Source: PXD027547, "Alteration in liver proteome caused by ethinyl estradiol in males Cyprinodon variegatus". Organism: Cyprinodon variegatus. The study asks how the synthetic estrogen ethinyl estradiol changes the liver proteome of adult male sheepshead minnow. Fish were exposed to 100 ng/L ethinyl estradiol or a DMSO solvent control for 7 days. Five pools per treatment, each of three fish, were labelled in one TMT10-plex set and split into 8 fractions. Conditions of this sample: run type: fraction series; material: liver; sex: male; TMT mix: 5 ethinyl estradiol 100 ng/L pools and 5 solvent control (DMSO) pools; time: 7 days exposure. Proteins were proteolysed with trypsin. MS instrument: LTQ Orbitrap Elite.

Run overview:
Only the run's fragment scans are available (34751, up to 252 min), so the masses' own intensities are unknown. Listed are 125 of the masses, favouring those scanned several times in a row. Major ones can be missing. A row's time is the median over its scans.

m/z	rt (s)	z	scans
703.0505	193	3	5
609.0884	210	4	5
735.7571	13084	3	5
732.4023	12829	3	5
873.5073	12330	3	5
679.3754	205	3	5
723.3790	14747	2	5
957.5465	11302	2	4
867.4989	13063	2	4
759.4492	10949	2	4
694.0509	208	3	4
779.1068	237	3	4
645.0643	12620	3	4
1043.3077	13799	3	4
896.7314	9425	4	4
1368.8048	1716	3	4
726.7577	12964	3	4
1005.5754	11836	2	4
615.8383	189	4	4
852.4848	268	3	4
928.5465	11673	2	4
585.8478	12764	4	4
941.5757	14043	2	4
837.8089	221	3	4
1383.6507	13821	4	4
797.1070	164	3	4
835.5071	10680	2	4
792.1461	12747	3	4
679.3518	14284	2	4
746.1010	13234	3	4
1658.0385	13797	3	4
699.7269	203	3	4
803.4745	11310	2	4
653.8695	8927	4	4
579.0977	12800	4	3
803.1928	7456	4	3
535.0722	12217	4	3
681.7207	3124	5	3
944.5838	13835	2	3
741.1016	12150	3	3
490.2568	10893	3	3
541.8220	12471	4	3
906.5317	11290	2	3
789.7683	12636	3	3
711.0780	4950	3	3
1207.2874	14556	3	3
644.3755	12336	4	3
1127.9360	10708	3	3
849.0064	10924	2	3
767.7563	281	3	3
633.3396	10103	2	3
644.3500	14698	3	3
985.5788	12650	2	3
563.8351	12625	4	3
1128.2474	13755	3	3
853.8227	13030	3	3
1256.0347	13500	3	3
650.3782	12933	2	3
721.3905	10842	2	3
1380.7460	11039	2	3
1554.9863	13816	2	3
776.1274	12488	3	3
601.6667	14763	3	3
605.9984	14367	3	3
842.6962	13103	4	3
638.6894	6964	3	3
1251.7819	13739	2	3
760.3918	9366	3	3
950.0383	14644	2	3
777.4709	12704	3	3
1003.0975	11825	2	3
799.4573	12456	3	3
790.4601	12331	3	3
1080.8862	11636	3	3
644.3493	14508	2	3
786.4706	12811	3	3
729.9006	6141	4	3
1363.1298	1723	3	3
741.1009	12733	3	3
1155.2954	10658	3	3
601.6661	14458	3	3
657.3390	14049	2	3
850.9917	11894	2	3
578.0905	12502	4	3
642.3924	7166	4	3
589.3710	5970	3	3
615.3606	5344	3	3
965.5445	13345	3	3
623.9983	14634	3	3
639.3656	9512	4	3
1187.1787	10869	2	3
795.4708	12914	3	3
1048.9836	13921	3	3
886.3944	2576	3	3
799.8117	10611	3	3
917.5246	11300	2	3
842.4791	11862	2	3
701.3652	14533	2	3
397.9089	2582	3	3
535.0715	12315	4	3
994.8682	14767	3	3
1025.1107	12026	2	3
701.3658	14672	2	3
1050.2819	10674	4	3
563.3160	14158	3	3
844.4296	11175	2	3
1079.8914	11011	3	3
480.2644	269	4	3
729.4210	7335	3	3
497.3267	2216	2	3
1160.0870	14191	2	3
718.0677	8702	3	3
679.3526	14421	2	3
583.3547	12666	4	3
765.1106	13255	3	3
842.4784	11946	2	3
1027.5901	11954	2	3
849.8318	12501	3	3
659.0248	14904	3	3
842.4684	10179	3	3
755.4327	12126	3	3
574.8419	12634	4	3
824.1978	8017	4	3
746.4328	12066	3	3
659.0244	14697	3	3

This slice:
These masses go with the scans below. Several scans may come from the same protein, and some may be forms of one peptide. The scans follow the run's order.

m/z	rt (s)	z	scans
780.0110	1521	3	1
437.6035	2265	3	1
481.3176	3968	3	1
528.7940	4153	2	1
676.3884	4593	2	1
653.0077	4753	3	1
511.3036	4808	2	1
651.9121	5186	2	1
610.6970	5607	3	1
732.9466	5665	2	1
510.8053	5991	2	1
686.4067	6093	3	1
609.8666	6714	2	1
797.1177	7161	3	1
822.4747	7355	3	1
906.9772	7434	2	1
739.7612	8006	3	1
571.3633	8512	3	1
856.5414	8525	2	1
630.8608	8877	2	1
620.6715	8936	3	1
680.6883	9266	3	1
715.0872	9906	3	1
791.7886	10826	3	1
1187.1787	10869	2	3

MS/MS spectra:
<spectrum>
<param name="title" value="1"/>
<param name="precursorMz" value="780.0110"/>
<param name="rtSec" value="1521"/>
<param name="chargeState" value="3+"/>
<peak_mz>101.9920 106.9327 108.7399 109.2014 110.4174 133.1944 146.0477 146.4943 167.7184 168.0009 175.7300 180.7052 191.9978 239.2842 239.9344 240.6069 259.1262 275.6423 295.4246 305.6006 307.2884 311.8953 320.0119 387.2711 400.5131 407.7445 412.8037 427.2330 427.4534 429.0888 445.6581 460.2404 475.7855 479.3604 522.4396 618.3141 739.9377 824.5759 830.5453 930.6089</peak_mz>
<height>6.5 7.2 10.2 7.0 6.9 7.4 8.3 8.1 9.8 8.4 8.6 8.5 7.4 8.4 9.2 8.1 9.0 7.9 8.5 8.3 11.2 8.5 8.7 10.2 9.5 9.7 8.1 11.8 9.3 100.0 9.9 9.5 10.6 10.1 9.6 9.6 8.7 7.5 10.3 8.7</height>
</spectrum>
Proposed sequence: unassigned

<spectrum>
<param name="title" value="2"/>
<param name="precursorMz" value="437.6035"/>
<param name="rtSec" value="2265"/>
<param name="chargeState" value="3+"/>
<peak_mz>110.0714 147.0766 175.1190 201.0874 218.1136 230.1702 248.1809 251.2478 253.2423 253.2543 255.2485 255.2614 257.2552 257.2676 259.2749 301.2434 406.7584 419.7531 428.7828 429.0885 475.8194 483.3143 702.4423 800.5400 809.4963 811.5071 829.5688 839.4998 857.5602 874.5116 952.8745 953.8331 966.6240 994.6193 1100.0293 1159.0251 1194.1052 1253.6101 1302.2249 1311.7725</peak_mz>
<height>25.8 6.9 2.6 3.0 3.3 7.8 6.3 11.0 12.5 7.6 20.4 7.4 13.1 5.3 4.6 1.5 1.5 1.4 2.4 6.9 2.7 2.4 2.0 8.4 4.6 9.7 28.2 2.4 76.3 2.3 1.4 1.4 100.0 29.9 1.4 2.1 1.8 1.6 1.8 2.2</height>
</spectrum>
Proposed sequence: [TMT6plex]-VK[TMT6plex]GGGHVAQ - high, 98%
Marked peaks: {"110.0714": "immonium H", "147.0766": "y(1)+", "201.0874": "y(2)-NH3+", "218.1136": "y(2)+", "230.1702": "intact tag", "301.2434": "a(1)+", "800.5400": "b(4)+", "829.5688": "a(5)+", "857.5602": "b(5)+", "966.6240": "a(6)+", "994.6193": "b(6)+"}

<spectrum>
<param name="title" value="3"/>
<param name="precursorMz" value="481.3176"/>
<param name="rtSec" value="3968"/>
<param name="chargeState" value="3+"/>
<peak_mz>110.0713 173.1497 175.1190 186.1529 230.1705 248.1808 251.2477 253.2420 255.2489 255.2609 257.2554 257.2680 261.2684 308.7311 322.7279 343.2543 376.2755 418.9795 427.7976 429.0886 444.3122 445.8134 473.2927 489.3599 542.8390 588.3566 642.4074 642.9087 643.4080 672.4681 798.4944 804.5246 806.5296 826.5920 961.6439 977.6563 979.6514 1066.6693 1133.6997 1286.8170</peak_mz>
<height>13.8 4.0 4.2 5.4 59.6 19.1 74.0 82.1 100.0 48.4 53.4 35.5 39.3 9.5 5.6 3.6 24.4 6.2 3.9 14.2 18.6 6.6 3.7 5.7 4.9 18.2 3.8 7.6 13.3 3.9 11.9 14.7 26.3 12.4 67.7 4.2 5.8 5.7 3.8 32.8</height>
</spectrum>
Proposed sequence: [TMT6plex]-GK[TMT6plex]PLPDK[TMT6plex] - very low, 30%
Marked peaks: {"230.1705": "intact tag", "322.7279": "b(2)++", "376.2755": "y(1)+", "427.7976": "b(4)++", "473.2927": "y(2)-H2O+", "588.3566": "y(3)+", "798.4944": "y(5)+", "1066.6693": "b(6)+"}

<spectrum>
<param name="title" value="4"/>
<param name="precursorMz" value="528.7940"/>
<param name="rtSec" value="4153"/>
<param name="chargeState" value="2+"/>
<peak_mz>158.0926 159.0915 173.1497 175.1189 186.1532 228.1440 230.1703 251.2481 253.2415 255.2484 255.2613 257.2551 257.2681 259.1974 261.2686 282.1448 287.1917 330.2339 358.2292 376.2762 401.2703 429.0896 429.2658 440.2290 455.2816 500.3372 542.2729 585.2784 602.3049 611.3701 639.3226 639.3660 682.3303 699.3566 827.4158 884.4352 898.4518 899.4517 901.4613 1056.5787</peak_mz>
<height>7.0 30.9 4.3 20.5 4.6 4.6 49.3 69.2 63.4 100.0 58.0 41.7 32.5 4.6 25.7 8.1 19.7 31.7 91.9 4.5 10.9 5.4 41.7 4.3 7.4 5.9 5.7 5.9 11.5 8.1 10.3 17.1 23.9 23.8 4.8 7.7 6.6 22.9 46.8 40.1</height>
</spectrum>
Proposed sequence: [TMT6plex]-GAPPSWGR - high, 99%
Marked peaks: {"158.0926": "y(1)-NH3+", "159.0915": "immonium W", "175.1189": "y(1)+", "230.1703": "intact tag", "259.1974": "a(1)+", "282.1448": "int. PPS", "287.1917": "b(1)+", "330.2339": "a(2)+", "358.2292": "b(2)+", "455.2816": "b(3)+", "585.2784": "y(5)-NH3+", "602.3049": "y(5)+", "611.3701": "a(5)+", "639.3660": "b(5)+", "682.3303": "y(6)-NH3+", "699.3566": "y(6)+", "1056.5787": "parent+"}

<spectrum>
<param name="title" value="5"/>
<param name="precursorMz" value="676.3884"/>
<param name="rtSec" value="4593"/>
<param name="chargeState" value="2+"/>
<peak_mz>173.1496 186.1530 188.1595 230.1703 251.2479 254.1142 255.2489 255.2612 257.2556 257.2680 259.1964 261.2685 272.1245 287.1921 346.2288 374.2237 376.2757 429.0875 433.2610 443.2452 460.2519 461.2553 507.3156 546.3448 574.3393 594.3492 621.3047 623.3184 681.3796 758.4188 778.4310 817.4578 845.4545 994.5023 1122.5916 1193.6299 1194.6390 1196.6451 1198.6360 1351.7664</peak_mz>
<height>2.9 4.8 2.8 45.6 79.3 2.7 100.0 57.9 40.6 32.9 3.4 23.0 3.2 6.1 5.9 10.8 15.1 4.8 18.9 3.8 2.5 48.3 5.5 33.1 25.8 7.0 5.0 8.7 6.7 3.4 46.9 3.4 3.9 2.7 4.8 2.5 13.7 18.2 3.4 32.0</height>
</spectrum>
Proposed sequence: [TMT6plex]-GSSIPSSMK[TMT6plex] - high, 99%
Marked peaks: {"230.1703": "intact tag", "254.1142": "int. PSS-H2O", "259.1964": "a(1)+", "272.1245": "int. PSS", "287.1921": "b(1)+", "346.2288": "a(2)+", "374.2237": "b(2)+", "376.2757": "y(1)+", "433.2610": "a(3)+", "443.2452": "b(3)-H2O+", "461.2553": "b(3)+", "507.3156": "y(2)+", "546.3448": "a(4)+", "574.3393": "b(4)+", "594.3492": "y(3)+", "681.3796": "y(4)+", "758.4188": "b(6)+", "778.4310": "y(5)+", "817.4578": "a(7)+", "845.4545": "b(7)+", "1351.7664": "parent+"}

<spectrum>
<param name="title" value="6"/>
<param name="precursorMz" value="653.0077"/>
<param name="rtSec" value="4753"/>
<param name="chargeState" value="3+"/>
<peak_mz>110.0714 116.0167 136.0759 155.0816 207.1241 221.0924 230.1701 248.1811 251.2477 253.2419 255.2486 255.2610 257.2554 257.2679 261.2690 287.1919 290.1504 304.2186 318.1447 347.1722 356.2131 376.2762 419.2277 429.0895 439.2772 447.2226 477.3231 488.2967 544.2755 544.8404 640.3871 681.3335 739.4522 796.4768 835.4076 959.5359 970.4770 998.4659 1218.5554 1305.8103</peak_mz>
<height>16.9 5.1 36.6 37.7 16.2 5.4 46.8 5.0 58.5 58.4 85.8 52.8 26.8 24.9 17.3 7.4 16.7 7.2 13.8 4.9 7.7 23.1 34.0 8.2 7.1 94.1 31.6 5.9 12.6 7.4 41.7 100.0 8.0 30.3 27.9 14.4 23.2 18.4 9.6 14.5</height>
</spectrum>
Proposed sequence: [TMT6plex]-GC[Carbamidomethyl]PHPGYYGVYTK[TMT6plex] - high, 99%
Marked peaks: {"110.0714": "immonium H", "136.0759": "immonium Y", "155.0816": "int. PG", "221.0924": "int. GY", "230.1701": "intact tag", "287.1919": "b(1)+", "318.1447": "int. PGY", "376.2762": "y(1)+", "419.2277": "a(2)+", "447.2226": "b(2)+", "477.3231": "y(2)+", "544.2755": "b(3)+", "640.3871": "y(3)+", "681.3335": "b(4)+", "739.4522": "y(4)+", "796.4768": "y(5)+", "835.4076": "b(6)+", "959.5359": "y(6)+", "970.4770": "a(7)+", "998.4659": "b(7)+", "1218.5554": "b(9)+"}

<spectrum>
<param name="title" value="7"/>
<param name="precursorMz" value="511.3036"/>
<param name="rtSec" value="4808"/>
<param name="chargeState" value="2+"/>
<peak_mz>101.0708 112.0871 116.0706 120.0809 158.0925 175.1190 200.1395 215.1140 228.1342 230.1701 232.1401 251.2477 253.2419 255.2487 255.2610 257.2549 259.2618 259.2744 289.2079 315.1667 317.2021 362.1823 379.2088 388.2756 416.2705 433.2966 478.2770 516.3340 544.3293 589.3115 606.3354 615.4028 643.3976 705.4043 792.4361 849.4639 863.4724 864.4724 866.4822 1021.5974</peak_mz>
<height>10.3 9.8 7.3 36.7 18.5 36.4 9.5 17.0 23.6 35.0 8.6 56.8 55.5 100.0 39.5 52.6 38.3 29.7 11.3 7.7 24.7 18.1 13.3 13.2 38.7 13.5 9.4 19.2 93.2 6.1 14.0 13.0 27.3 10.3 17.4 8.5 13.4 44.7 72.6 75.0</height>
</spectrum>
Proposed sequence: [TMT6plex]-SVQVFGR - high, 99%
Marked peaks: {"101.0708": "immonium Q", "112.0871": "immonium R-NH3", "120.0809": "immonium F", "158.0925": "y(1)-NH3+", "175.1190": "y(1)+", "215.1140": "y(2)-NH3+", "230.1701": "intact tag", "232.1401": "y(2)+", "289.2079": "a(1)+", "317.2021": "b(1)+", "362.1823": "y(3)-NH3+", "379.2088": "y(3)+", "388.2756": "a(2)+", "416.2705": "b(2)+", "478.2770": "y(4)+", "516.3340": "a(3)+", "544.3293": "b(3)+", "589.3115": "y(5)-NH3+", "606.3354": "y(5)+", "615.4028": "a(4)+", "643.3976": "b(4)+", "705.4043": "y(6)+", "1021.5974": "parent+"}

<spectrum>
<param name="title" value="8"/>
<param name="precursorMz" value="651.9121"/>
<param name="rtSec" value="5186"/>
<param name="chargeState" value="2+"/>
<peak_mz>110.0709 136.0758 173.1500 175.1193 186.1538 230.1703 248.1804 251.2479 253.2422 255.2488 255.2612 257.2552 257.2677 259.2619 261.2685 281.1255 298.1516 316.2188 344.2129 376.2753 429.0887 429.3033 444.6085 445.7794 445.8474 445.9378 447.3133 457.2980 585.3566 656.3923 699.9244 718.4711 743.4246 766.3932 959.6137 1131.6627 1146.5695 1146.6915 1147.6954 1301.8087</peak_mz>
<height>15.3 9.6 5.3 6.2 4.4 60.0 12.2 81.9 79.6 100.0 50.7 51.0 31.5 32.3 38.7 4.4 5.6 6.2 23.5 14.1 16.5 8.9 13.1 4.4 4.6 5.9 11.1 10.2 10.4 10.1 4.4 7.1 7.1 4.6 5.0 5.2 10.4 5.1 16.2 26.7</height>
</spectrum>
Proposed sequence: [TMT6plex]-NIQASLAK[TMT6plex] - fairly high, 90%
Marked peaks: {"230.1703": "intact tag", "316.2188": "a(1)+", "344.2129": "b(1)+", "376.2753": "y(1)+", "429.3033": "a(2)+", "447.3133": "y(2)+", "457.2980": "b(2)+", "585.3566": "b(3)+", "656.3923": "b(4)+", "718.4711": "y(5)+", "743.4246": "b(5)+", "959.6137": "y(7)+"}

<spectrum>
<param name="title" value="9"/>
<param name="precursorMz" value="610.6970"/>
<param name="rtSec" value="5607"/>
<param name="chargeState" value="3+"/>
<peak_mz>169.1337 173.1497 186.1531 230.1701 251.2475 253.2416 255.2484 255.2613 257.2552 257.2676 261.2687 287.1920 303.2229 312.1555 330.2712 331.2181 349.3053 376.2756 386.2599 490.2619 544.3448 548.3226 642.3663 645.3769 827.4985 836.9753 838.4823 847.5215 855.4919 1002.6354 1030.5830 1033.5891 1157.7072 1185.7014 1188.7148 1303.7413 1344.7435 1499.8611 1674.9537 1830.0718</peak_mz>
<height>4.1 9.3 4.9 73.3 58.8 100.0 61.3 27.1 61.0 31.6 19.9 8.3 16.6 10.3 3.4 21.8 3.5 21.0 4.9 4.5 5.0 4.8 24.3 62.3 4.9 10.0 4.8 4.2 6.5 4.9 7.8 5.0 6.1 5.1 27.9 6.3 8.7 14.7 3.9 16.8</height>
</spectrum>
Proposed sequence: [TMT6plex]-TPVDWK[TMT6plex]PGDK[TMT6plex] - high, 99%
Marked peaks: {"230.1701": "intact tag", "303.2229": "a(1)+", "312.1555": "int. PVD", "331.2181": "b(1)+", "376.2756": "y(1)+", "548.3226": "y(3)+", "642.3663": "b(4)+", "645.3769": "y(4)+", "855.4919": "int. PVDWK[TMT6plex]", "1002.6354": "y(5)+", "1157.7072": "a(6)+", "1185.7014": "b(6)+", "1188.7148": "y(6)+", "1303.7413": "y(7)+", "1499.8611": "y(9)+", "1830.0718": "parent+"}

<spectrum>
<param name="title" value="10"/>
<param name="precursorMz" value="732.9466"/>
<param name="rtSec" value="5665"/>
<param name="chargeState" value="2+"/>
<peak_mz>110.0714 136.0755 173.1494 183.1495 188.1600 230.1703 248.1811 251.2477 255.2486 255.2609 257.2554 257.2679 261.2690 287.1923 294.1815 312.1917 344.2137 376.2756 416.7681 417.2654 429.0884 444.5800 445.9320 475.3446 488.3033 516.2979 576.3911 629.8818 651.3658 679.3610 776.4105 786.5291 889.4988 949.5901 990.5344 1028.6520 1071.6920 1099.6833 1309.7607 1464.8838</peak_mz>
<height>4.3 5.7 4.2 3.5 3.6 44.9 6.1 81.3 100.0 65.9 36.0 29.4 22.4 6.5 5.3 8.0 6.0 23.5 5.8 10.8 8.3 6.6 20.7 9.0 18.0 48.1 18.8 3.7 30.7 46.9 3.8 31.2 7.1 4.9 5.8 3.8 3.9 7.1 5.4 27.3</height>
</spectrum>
Proposed sequence: [TMT6plex]-GGTAYPITVK[TMT6plex] - high, 99%
Marked peaks: {"136.0755": "immonium Y", "230.1703": "intact tag", "287.1923": "b(1)+", "294.1815": "int. PIT-H2O", "312.1917": "int. PIT", "344.2137": "b(2)+", "376.2756": "y(1)+", "417.2654": "a(3)+", "475.3446": "y(2)+", "488.3033": "a(4)+", "516.2979": "b(4)+", "576.3911": "y(3)+", "651.3658": "a(5)+", "679.3610": "b(5)+", "776.4105": "b(6)+", "786.5291": "y(5)+", "889.4988": "b(7)+", "949.5901": "y(6)+", "1464.8838": "parent+"}

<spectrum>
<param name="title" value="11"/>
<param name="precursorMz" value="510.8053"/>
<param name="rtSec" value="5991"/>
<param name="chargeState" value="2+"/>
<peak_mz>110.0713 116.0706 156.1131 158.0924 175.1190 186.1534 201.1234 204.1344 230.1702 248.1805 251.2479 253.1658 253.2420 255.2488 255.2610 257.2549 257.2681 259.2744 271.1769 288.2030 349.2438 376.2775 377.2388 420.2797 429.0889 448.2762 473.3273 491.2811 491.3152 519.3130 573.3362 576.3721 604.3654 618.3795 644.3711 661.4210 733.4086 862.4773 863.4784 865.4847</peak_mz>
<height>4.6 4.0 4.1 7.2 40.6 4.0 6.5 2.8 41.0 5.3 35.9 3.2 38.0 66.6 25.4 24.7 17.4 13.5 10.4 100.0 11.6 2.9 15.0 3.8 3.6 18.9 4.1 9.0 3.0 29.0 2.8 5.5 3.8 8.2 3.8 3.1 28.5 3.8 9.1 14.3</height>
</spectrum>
Proposed sequence: [TMT6plex]-FAAVDIR - high, 99%
Marked peaks: {"158.0924": "y(1)-NH3+", "175.1190": "y(1)+", "230.1702": "intact tag", "271.1769": "y(2)-NH3+", "288.2030": "y(2)+", "349.2438": "a(1)+", "377.2388": "b(1)+", "420.2797": "a(2)+", "448.2762": "b(2)+", "491.3152": "a(3)+", "519.3130": "b(3)+", "573.3362": "y(5)+", "618.3795": "b(4)+", "644.3711": "y(6)+", "733.4086": "b(5)+"}

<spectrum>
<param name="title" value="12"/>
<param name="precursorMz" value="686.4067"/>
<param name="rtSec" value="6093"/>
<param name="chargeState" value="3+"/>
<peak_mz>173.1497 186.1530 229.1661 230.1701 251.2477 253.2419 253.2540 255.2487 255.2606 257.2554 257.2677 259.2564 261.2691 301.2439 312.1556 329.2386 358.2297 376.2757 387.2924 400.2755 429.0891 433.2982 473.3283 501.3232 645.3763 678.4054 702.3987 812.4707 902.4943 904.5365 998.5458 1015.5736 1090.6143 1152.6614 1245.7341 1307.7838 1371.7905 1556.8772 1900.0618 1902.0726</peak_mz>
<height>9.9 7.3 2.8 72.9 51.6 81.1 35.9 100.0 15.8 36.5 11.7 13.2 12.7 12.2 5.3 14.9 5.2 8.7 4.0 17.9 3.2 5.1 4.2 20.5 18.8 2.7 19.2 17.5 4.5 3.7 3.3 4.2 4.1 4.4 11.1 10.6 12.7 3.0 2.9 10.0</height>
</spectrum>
Proposed sequence: [TMT6plex]-VATPVDWK[TMT6plex]PGD[Carbamidomethyl]K[TMT6plex] - medium, 70%
Marked peaks: {"230.1701": "intact tag", "301.2439": "a(1)+", "329.2386": "b(1)+", "376.2757": "y(1)+", "400.2755": "b(2)+", "473.3283": "a(3)+", "501.3232": "b(3)+", "678.4054": "b(8)++", "702.3987": "y(4)+", "812.4707": "b(6)+", "998.5458": "b(7)+", "1245.7341": "y(6)+", "1556.8772": "y(9)+"}

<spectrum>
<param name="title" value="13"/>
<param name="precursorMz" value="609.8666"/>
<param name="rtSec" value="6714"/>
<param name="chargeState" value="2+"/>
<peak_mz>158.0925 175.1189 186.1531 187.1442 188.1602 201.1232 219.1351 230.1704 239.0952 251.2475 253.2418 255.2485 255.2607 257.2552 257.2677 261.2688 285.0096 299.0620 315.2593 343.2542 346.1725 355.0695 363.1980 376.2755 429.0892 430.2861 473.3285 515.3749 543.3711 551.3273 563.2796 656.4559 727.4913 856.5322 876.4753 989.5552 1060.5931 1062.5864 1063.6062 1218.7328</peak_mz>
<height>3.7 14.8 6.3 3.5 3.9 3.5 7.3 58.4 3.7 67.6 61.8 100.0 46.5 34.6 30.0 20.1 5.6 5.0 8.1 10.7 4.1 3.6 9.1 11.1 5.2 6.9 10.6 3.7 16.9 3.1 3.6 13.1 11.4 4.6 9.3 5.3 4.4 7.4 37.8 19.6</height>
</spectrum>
Proposed sequence: [TMT6plex]-LSLLAESTR - high, 99%
Marked peaks: {"158.0925": "y(1)-NH3+", "175.1189": "y(1)+", "230.1704": "intact tag", "315.2593": "a(1)+", "343.2542": "b(1)+", "346.1725": "y(3)-NH3+", "363.1980": "y(3)+", "430.2861": "b(2)+", "515.3749": "a(3)+", "543.3711": "b(3)+", "563.2796": "y(5)+", "656.4559": "b(4)+", "727.4913": "b(5)+", "856.5322": "b(6)+", "876.4753": "y(8)+", "1218.7328": "parent+"}

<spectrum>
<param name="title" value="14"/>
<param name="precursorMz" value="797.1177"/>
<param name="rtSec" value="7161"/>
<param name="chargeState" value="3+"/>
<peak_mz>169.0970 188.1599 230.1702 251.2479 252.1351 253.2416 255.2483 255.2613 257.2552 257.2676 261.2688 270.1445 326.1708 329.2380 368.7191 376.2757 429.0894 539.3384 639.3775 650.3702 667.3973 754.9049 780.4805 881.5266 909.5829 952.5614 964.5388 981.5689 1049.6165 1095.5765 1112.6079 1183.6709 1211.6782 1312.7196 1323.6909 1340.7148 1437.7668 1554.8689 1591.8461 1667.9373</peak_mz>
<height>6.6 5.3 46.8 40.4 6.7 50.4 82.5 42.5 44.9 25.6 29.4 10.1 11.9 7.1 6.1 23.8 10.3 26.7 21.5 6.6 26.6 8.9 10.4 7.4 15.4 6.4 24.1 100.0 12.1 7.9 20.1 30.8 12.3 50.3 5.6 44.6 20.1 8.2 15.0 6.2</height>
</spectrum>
Proposed sequence: [TMT6plex]-VNGRPLDMVEPATLQYK[TMT6plex] - high, 99%
Marked peaks: {"169.0970": "int. PA", "230.1702": "intact tag", "252.1351": "int. PAT-H2O", "270.1445": "int. PAT", "326.1708": "int. PLD", "329.2380": "b(1)+", "368.7191": "b(5)-NH3++", "376.2757": "y(1)+", "539.3384": "y(2)+", "650.3702": "y(3)-NH3+", "667.3973": "y(3)+", "754.9049": "b(12)++", "780.4805": "y(4)+", "881.5266": "y(5)+", "952.5614": "y(6)+", "964.5388": "b(7)-NH3+", "981.5689": "b(7)+", "1049.6165": "y(7)+", "1095.5765": "b(8)-NH3+", "1112.6079": "b(8)+", "1211.6782": "b(9)+", "1312.7196": "a(10)+", "1323.6909": "b(10)-NH3+", "1340.7148": "b(10)+", "1437.7668": "b(11)+", "1591.8461": "b(13)-H2O+"}

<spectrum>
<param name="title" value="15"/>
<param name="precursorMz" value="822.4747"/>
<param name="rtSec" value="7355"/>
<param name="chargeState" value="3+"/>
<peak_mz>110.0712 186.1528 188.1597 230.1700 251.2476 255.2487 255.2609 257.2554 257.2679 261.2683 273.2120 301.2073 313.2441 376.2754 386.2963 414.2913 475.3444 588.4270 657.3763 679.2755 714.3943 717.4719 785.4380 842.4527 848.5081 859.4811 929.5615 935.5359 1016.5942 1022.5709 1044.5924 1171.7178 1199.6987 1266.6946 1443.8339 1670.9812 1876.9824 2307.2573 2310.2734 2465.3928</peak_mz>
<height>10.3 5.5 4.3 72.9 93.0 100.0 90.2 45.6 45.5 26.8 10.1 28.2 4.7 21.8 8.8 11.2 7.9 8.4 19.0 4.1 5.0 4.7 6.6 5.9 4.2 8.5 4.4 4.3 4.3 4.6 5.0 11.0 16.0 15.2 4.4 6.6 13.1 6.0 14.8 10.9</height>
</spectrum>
Proposed sequence: [TMT6plex]-AIQDGAGK[TMT6plex]PFSSMELVK[TMT6plex] - high, 99%
Marked peaks: {"230.1700": "intact tag", "273.2120": "a(1)+", "301.2073": "b(1)+", "376.2754": "y(1)+", "386.2963": "a(2)+", "414.2913": "b(2)+", "475.3444": "y(2)+", "588.4270": "y(3)+", "657.3763": "b(4)+", "679.2755": "int. PFSSME", "714.3943": "b(5)+", "717.4719": "y(4)+", "785.4380": "b(6)+", "842.4527": "b(7)+", "848.5081": "y(5)+", "935.5359": "y(6)+", "1022.5709": "y(7)+", "1171.7178": "a(8)+", "1199.6987": "b(8)+", "1266.6946": "y(9)+", "1443.8339": "b(10)+", "2465.3928": "parent+"}

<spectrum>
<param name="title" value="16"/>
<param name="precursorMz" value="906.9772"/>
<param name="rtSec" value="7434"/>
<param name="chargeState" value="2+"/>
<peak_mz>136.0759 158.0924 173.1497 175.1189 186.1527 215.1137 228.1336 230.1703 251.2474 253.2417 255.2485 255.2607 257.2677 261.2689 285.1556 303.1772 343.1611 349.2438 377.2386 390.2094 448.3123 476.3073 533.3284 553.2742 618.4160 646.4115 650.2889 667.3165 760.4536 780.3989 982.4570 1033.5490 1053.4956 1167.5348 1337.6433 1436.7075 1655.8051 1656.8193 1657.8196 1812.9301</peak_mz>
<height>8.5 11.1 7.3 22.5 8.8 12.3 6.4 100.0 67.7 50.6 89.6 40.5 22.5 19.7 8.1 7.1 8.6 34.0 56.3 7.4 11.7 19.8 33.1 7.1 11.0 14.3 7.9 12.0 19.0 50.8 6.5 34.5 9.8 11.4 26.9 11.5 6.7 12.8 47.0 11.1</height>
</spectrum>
Proposed sequence: [TMT6plex]-FVGINASDINYSAGR - high, 99%
Marked peaks: {"136.0759": "immonium Y", "158.0924": "y(1)-NH3+", "175.1189": "y(1)+", "215.1137": "y(2)-NH3+", "228.1336": "int. IN", "230.1703": "intact tag", "285.1556": "int. GIN", "303.1772": "y(3)+", "343.1611": "int. DIN", "349.2438": "a(1)+", "377.2386": "b(1)+", "390.2094": "y(4)+", "448.3123": "a(2)+", "476.3073": "b(2)+", "533.3284": "b(3)+", "553.2742": "y(5)+", "618.4160": "a(4)+", "646.4115": "b(4)+", "650.2889": "y(6)-NH3+", "667.3165": "y(6)+", "760.4536": "b(5)+", "780.3989": "y(7)+", "982.4570": "y(9)+", "1033.5490": "b(8)+", "1053.4956": "y(10)+", "1167.5348": "y(11)+", "1337.6433": "y(13)+", "1436.7075": "y(14)+"}

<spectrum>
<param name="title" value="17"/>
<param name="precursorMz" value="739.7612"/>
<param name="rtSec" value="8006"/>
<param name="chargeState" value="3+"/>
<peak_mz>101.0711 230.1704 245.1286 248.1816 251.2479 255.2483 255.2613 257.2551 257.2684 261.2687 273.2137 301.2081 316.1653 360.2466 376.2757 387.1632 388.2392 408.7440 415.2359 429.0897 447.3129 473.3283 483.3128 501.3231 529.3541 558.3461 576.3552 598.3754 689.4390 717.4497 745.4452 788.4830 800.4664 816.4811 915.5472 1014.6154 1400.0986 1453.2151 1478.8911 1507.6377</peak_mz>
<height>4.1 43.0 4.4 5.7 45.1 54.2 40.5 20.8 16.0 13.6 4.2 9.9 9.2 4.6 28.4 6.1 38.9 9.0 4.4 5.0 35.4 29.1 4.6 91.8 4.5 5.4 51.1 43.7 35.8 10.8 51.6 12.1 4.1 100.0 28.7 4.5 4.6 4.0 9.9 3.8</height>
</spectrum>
Proposed sequence: [TMT6plex]-ASIPFAVVGSNQQIEAK[TMT6plex] - high, 99%
Marked peaks: {"101.0711": "immonium Q", "230.1704": "intact tag", "245.1286": "int. PF", "273.2137": "a(1)+", "301.2081": "b(1)+", "316.1653": "int. PFA", "360.2466": "a(2)+", "376.2757": "y(1)+", "387.1632": "int. GSNQ", "388.2392": "b(2)+", "415.2359": "int. PFAV", "447.3129": "y(2)+", "473.3283": "a(3)+", "483.3128": "b(3)-H2O+", "501.3231": "b(3)+", "558.3461": "y(3)-H2O+", "576.3552": "y(3)+", "598.3754": "b(4)+", "689.4390": "y(4)+", "717.4497": "a(5)+", "745.4452": "b(5)+", "788.4830": "a(6)+", "800.4664": "y(5)-NH3+", "816.4811": "b(6)+", "915.5472": "b(7)+", "1014.6154": "b(8)+"}

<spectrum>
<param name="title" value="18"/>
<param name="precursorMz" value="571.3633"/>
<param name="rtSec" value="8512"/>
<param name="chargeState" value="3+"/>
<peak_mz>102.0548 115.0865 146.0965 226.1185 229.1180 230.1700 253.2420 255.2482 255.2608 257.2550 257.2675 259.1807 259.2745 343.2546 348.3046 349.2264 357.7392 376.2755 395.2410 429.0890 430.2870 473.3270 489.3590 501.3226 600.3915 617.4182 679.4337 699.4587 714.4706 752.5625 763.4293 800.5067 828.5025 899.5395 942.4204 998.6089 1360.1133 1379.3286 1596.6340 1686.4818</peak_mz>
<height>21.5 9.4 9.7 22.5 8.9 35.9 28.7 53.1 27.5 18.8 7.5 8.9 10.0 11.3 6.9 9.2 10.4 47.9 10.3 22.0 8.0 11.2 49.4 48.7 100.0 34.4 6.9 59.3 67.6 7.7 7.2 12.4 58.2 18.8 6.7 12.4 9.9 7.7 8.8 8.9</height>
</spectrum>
Proposed sequence: [TMT6plex]-ISAVVEAVPQLK[TMT6plex] - high, 99%
Marked peaks: {"102.0548": "immonium E", "226.1185": "int. PQ", "229.1180": "int. VE", "230.1700": "intact tag", "343.2546": "b(1)+", "349.2264": "y(4)-NH3++", "357.7392": "y(4)++", "376.2755": "y(1)+", "430.2870": "b(2)+", "473.3270": "a(3)+", "489.3590": "y(2)+", "501.3226": "b(3)+", "600.3915": "b(4)+", "617.4182": "y(3)+", "699.4587": "b(5)+", "714.4706": "y(4)+", "800.5067": "a(6)+", "828.5025": "b(6)+", "899.5395": "b(7)+", "998.6089": "b(8)+"}

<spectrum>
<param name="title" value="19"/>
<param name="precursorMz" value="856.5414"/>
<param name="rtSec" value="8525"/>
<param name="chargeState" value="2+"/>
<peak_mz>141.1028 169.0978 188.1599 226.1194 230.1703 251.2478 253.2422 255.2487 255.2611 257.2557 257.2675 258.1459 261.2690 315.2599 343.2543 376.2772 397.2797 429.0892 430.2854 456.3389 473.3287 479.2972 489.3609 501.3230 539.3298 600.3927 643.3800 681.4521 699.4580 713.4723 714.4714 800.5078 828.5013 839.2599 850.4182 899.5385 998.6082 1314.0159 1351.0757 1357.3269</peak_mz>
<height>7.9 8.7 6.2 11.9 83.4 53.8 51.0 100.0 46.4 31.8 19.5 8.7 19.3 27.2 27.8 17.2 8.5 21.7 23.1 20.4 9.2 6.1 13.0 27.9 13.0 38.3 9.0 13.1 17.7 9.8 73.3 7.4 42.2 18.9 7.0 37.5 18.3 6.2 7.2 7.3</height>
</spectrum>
Same neutral mass as scan 18, at another charge and at about the same time. Shared peaks include scan 18's b(4)+, b(5)+, b(6)+, b(7)+, b(8)+, y(1)+, y(2)+ and y(4)+.
Proposed sequence: [TMT6plex]-ISAVVEAVPQLK[TMT6plex] - high, 99%
Marked peaks: {"230.1703": "intact tag", "258.1459": "int. SAV", "315.2599": "a(1)+", "343.2543": "b(1)+", "376.2772": "y(1)+", "430.2854": "b(2)+", "473.3287": "a(3)+", "489.3609": "y(2)+", "501.3230": "b(3)+", "600.3927": "b(4)+", "681.4521": "b(5)-H2O+", "699.4580": "b(5)+", "714.4714": "y(4)+", "800.5078": "a(6)+", "828.5013": "b(6)+", "899.5385": "b(7)+", "998.6082": "b(8)+"}

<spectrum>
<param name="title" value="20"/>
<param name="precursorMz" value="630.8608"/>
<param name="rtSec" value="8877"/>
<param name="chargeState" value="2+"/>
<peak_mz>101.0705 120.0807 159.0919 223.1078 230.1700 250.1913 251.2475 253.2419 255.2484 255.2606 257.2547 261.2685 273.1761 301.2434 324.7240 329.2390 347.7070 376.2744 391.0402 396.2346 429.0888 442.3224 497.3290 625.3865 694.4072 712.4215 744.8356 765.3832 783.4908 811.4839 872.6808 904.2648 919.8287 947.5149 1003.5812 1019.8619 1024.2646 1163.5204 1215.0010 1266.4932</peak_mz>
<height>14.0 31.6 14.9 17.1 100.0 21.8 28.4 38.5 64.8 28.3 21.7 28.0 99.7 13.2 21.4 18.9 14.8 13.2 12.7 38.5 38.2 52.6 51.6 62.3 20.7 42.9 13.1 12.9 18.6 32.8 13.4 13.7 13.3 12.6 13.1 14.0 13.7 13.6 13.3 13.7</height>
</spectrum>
Proposed sequence: [TMT6plex]-GPLQSVQVFG - high, 99%
Marked peaks: {"101.0705": "immonium Q", "120.0807": "immonium F", "223.1078": "y(2)+", "230.1700": "intact tag", "497.3290": "b(3)+", "625.3865": "b(4)+", "694.4072": "b(5)-H2O+", "712.4215": "b(5)+", "783.4908": "a(6)+", "811.4839": "b(6)+"}

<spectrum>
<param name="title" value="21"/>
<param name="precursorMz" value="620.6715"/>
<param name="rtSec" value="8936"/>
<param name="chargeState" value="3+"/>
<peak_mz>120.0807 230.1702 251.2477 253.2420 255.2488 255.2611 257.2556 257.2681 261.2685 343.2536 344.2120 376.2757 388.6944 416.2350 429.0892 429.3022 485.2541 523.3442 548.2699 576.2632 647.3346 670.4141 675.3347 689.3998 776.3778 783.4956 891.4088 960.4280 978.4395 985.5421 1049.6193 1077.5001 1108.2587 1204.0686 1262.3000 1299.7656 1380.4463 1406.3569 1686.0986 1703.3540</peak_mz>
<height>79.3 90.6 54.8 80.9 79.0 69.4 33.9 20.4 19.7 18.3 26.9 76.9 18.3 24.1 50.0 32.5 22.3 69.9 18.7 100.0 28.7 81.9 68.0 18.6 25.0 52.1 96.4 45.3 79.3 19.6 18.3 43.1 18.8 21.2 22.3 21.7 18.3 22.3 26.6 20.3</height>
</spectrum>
Proposed sequence: [TMT6plex]-GEC[Carbamidomethyl]VTDSVLFFK[TMT6plex] - high, 99%
Marked peaks: {"120.0807": "immonium F", "230.1702": "intact tag", "376.2757": "y(1)+", "416.2350": "b(2)+", "523.3442": "y(2)+", "548.2699": "a(3)+", "576.2632": "b(3)+", "647.3346": "a(4)+", "670.4141": "y(3)+", "675.3347": "b(4)+", "776.3778": "b(5)+", "783.4956": "y(4)+", "891.4088": "b(6)+", "960.4280": "b(7)-H2O+", "978.4395": "b(7)+", "1077.5001": "b(8)+"}

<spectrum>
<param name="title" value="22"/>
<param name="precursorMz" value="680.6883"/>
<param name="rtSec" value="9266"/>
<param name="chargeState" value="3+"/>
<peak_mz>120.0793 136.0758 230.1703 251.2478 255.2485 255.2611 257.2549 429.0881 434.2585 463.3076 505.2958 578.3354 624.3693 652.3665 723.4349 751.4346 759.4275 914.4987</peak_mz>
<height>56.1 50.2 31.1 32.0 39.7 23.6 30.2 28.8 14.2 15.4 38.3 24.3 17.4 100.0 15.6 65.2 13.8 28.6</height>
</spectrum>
Proposed sequence: [TMT6plex]-GFAFVYFENSADSK[TMT6plex] - high, 99%
Marked peaks: {"120.0793": "immonium F", "136.0758": "immonium Y", "230.1703": "intact tag", "434.2585": "b(2)+", "463.3076": "y(2)+", "505.2958": "b(3)+", "578.3354": "y(3)+", "624.3693": "a(4)+", "652.3665": "b(4)+", "723.4349": "a(5)+", "751.4346": "b(5)+", "914.4987": "b(6)+"}

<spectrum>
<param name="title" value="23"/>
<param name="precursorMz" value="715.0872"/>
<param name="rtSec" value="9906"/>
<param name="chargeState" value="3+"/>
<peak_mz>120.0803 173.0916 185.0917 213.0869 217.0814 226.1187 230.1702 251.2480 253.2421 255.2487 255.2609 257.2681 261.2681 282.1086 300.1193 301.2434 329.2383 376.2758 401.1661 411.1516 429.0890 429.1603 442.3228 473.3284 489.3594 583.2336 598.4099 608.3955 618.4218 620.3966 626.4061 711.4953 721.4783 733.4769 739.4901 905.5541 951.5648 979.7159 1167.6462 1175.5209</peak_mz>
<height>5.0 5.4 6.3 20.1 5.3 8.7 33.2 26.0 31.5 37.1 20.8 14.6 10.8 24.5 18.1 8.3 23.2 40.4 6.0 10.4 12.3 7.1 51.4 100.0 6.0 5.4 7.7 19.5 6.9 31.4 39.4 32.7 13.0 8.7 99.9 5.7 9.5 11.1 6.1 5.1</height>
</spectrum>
Proposed sequence: [TMT6plex]-VIPSLPDSEATALFPK[TMT6plex] - high, 99%
Marked peaks: {"120.0803": "immonium F", "173.0916": "int. AT", "185.0917": "int. PS", "213.0869": "int. PD", "217.0814": "int. SE", "230.1702": "intact tag", "282.1086": "int. PDS-H2O", "300.1193": "int. PDS", "301.2434": "a(1)+", "329.2383": "b(1)+", "376.2758": "y(1)+", "429.1603": "int. PDSE", "442.3228": "b(2)+", "473.3284": "y(2)+", "598.4099": "a(4)+", "608.3955": "b(4)-H2O+", "620.3966": "y(3)+", "626.4061": "b(4)+", "711.4953": "a(5)+", "721.4783": "b(5)-H2O+", "733.4769": "y(4)+", "739.4901": "b(5)+", "951.5648": "b(7)+", "1167.6462": "b(9)+"}

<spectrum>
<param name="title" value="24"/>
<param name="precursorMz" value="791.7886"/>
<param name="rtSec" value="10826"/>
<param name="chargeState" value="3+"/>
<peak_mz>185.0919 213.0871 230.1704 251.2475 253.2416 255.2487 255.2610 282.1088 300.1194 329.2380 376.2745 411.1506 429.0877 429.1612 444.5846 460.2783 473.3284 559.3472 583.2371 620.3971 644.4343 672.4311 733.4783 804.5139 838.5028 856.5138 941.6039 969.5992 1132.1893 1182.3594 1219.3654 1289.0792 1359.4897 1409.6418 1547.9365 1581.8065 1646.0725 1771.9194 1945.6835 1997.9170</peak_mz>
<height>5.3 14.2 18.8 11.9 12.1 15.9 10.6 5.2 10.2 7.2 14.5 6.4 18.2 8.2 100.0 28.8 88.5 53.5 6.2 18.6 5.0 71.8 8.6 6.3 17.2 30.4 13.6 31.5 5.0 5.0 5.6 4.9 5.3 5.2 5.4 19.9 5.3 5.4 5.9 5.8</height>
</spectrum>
Against scan 23, the neutral mass is about 230.10 Da heavier. Shared peaks include that scan's b(1)+, y(1)+, y(2)+, y(3)+ and y(4)+. Moved by the same mass: scan 23's b(2)+ to 672.4311 (b(4)+ here), b(4)+ to 856.5138 (b(6)+ here), b(5)+ to 969.5992 (b(7)+ here).
Proposed sequence: [TMT6plex]-VMVIPSLPDSEATALFPK[TMT6plex] - high, 99%
Marked peaks: {"185.0919": "int. PS", "213.0871": "int. PD", "230.1704": "intact tag", "282.1088": "int. PDS-H2O", "300.1194": "int. PDS", "329.2380": "b(1)+", "376.2745": "y(1)+", "429.1612": "int. PDSE", "460.2783": "b(2)+", "473.3284": "y(2)+", "559.3472": "b(3)+", "620.3971": "y(3)+", "644.4343": "a(4)+", "672.4311": "b(4)+", "733.4783": "y(4)+", "804.5139": "y(5)+", "838.5028": "b(6)-H2O+", "856.5138": "b(6)+", "941.6039": "a(7)+", "969.5992": "b(7)+"}

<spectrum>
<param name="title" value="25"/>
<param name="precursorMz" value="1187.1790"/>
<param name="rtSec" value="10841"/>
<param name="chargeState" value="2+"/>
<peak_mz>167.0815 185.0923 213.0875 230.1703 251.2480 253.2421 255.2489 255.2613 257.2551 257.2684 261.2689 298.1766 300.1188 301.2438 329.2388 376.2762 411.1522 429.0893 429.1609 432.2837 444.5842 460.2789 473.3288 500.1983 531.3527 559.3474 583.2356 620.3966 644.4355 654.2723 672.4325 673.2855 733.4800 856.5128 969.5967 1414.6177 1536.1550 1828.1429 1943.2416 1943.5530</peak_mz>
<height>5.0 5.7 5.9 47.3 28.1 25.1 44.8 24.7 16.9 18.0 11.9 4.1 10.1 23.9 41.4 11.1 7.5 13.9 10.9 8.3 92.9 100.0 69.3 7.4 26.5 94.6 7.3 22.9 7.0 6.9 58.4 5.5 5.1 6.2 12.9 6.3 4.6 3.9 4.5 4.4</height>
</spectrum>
Same neutral mass as scan 24, in a different charge state and at about the same time. Recurring here: that scan's b(3)+, b(4)+, b(6)+, b(7)+, y(1)+, y(2)+, y(3)+ and y(4)+.
Proposed sequence: [TMT6plex]-VMVIPSLPDSEATALFPK[TMT6plex] - high, 99%
Marked peaks: {"167.0815": "int. PS-H2O", "185.0923": "int. PS", "213.0875": "int. PD", "230.1703": "intact tag", "298.1766": "int. IPS", "300.1188": "int. PDS", "301.2438": "a(1)+", "329.2388": "b(1)+", "376.2762": "y(1)+", "429.1609": "int. PDSE", "432.2837": "a(2)+", "460.2789": "b(2)+", "473.3288": "y(2)+", "500.1983": "int. PDSEA", "531.3527": "a(3)+", "559.3474": "b(3)+", "620.3966": "y(3)+", "644.4355": "a(4)+", "672.4325": "b(4)+", "733.4800": "y(4)+", "856.5128": "b(6)+", "969.5967": "b(7)+"}

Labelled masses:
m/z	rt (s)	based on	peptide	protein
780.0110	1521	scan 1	no label	-
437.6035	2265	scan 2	[TMT6plex]-VK[TMT6plex]GGGHVAQ	Small ribosomal subunit protein uS9 (A0A3Q2EBC2)
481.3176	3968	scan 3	[TMT6plex]-GK[TMT6plex]PLPDK[TMT6plex] (only a guess)	Nucleoporin NUP42 (A0A3Q2D6V1), if the peptide is right
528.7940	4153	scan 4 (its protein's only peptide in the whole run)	[TMT6plex]-GAPPSWGR	Serine/arginine-rich splicing factor 3 (A0A3Q2FG79) (rests on one peptide)
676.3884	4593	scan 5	[TMT6plex]-GSSIPSSMK[TMT6plex]	15-oxoprostaglandin 13-reductase (A0A3Q2GN59)
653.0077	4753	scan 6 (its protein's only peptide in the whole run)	[TMT6plex]-GC[Carbamidomethyl]PHPGYYGVYTK[TMT6plex]	Coagulation factor VIIi (A0A3Q2CDE2) (rests on one peptide)
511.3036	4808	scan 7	[TMT6plex]-SVQVFGR	Small ribosomal subunit protein uS9 (A0A3Q2EBC2)
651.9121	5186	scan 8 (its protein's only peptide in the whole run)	[TMT6plex]-NIQASLAK[TMT6plex]	ATP-binding cassette sub-family B member 6 (A0A3Q2D2L0) (rests on one peptide)
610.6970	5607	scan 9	[TMT6plex]-TPVDWK[TMT6plex]PGDK[TMT6plex]	Peroxiredoxin-6 (A0A3Q2E494)
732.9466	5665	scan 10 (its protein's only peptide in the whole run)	[TMT6plex]-GGTAYPITVK[TMT6plex]	methylcrotonoyl-CoA carboxylase (A0A3Q2ED15) (rests on one peptide)
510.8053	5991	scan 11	[TMT6plex]-FAAVDIR	Small ribosomal subunit protein uS9 (A0A3Q2EBC2)
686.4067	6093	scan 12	[TMT6plex]-VATPVDWK[TMT6plex]PGD[Carbamidomethyl]K[TMT6plex] (uncertain)	Peroxiredoxin-6 (A0A3Q2E494), if the peptide is right
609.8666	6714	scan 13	[TMT6plex]-LSLLAESTR	Nucleoporin NUP42 (A0A3Q2D6V1)
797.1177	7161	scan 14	[TMT6plex]-VNGRPLDMVEPATLQYK[TMT6plex]	Small ribosomal subunit protein uS9 (A0A3Q2EBC2)
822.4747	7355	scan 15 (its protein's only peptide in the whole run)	[TMT6plex]-AIQDGAGK[TMT6plex]PFSSMELVK[TMT6plex]	Endoribonuclease LACTB2 (A0A3Q2DAD5) (rests on one peptide)
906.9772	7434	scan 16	[TMT6plex]-FVGINASDINYSAGR	15-oxoprostaglandin 13-reductase (A0A3Q2GN59)
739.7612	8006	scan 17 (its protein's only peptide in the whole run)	[TMT6plex]-ASIPFAVVGSNQQIEAK[TMT6plex]	Septin 2 (A0A3Q2CMR7) (rests on one peptide)
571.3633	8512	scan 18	[TMT6plex]-ISAVVEAVPQLK[TMT6plex]	GMPR
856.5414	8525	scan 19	[TMT6plex]-ISAVVEAVPQLK[TMT6plex]	GMPR
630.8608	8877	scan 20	[TMT6plex]-GPLQSVQVFG	Small ribosomal subunit protein uS9 (A0A3Q2EBC2)
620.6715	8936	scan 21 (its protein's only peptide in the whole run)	[TMT6plex]-GEC[Carbamidomethyl]VTDSVLFFK[TMT6plex]	Hemopexin (A0A3Q2CMJ7) (rests on one peptide)
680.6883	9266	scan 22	[TMT6plex]-GFAFVYFENSADSK[TMT6plex]	Transformer-2 protein homolog beta (A0A3Q2FGA2)
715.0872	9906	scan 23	[TMT6plex]-VIPSLPDSEATALFPK[TMT6plex]	Peroxiredoxin-6 (A0A3Q2E494)
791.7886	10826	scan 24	[TMT6plex]-VMVIPSLPDSEATALFPK[TMT6plex]	Peroxiredoxin-6 (A0A3Q2E494)
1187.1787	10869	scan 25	[TMT6plex]-VMVIPSLPDSEATALFPK[TMT6plex]	Peroxiredoxin-6 (A0A3Q2E494)

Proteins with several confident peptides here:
- Scans 2, 7, 11, 14 and 20: 5 peptides of Small ribosomal subunit protein uS9 (A0A3Q2EBC2). These scans cover residues 5-15, 34-50, 63-69 and 72-80 of its 146 residues.
- Scans 5 and 16: 2 peptides of 15-oxoprostaglandin 13-reductase (A0A3Q2GN59). These scans cover residues 54-62 and 98-112 of its 407 residues.
- Scans 9, 23, 24 and 25: 3 peptides of Peroxiredoxin-6 (A0A3Q2E494). These scans cover residues 175-202 of its 221 residues. Scan 12 may belong here too.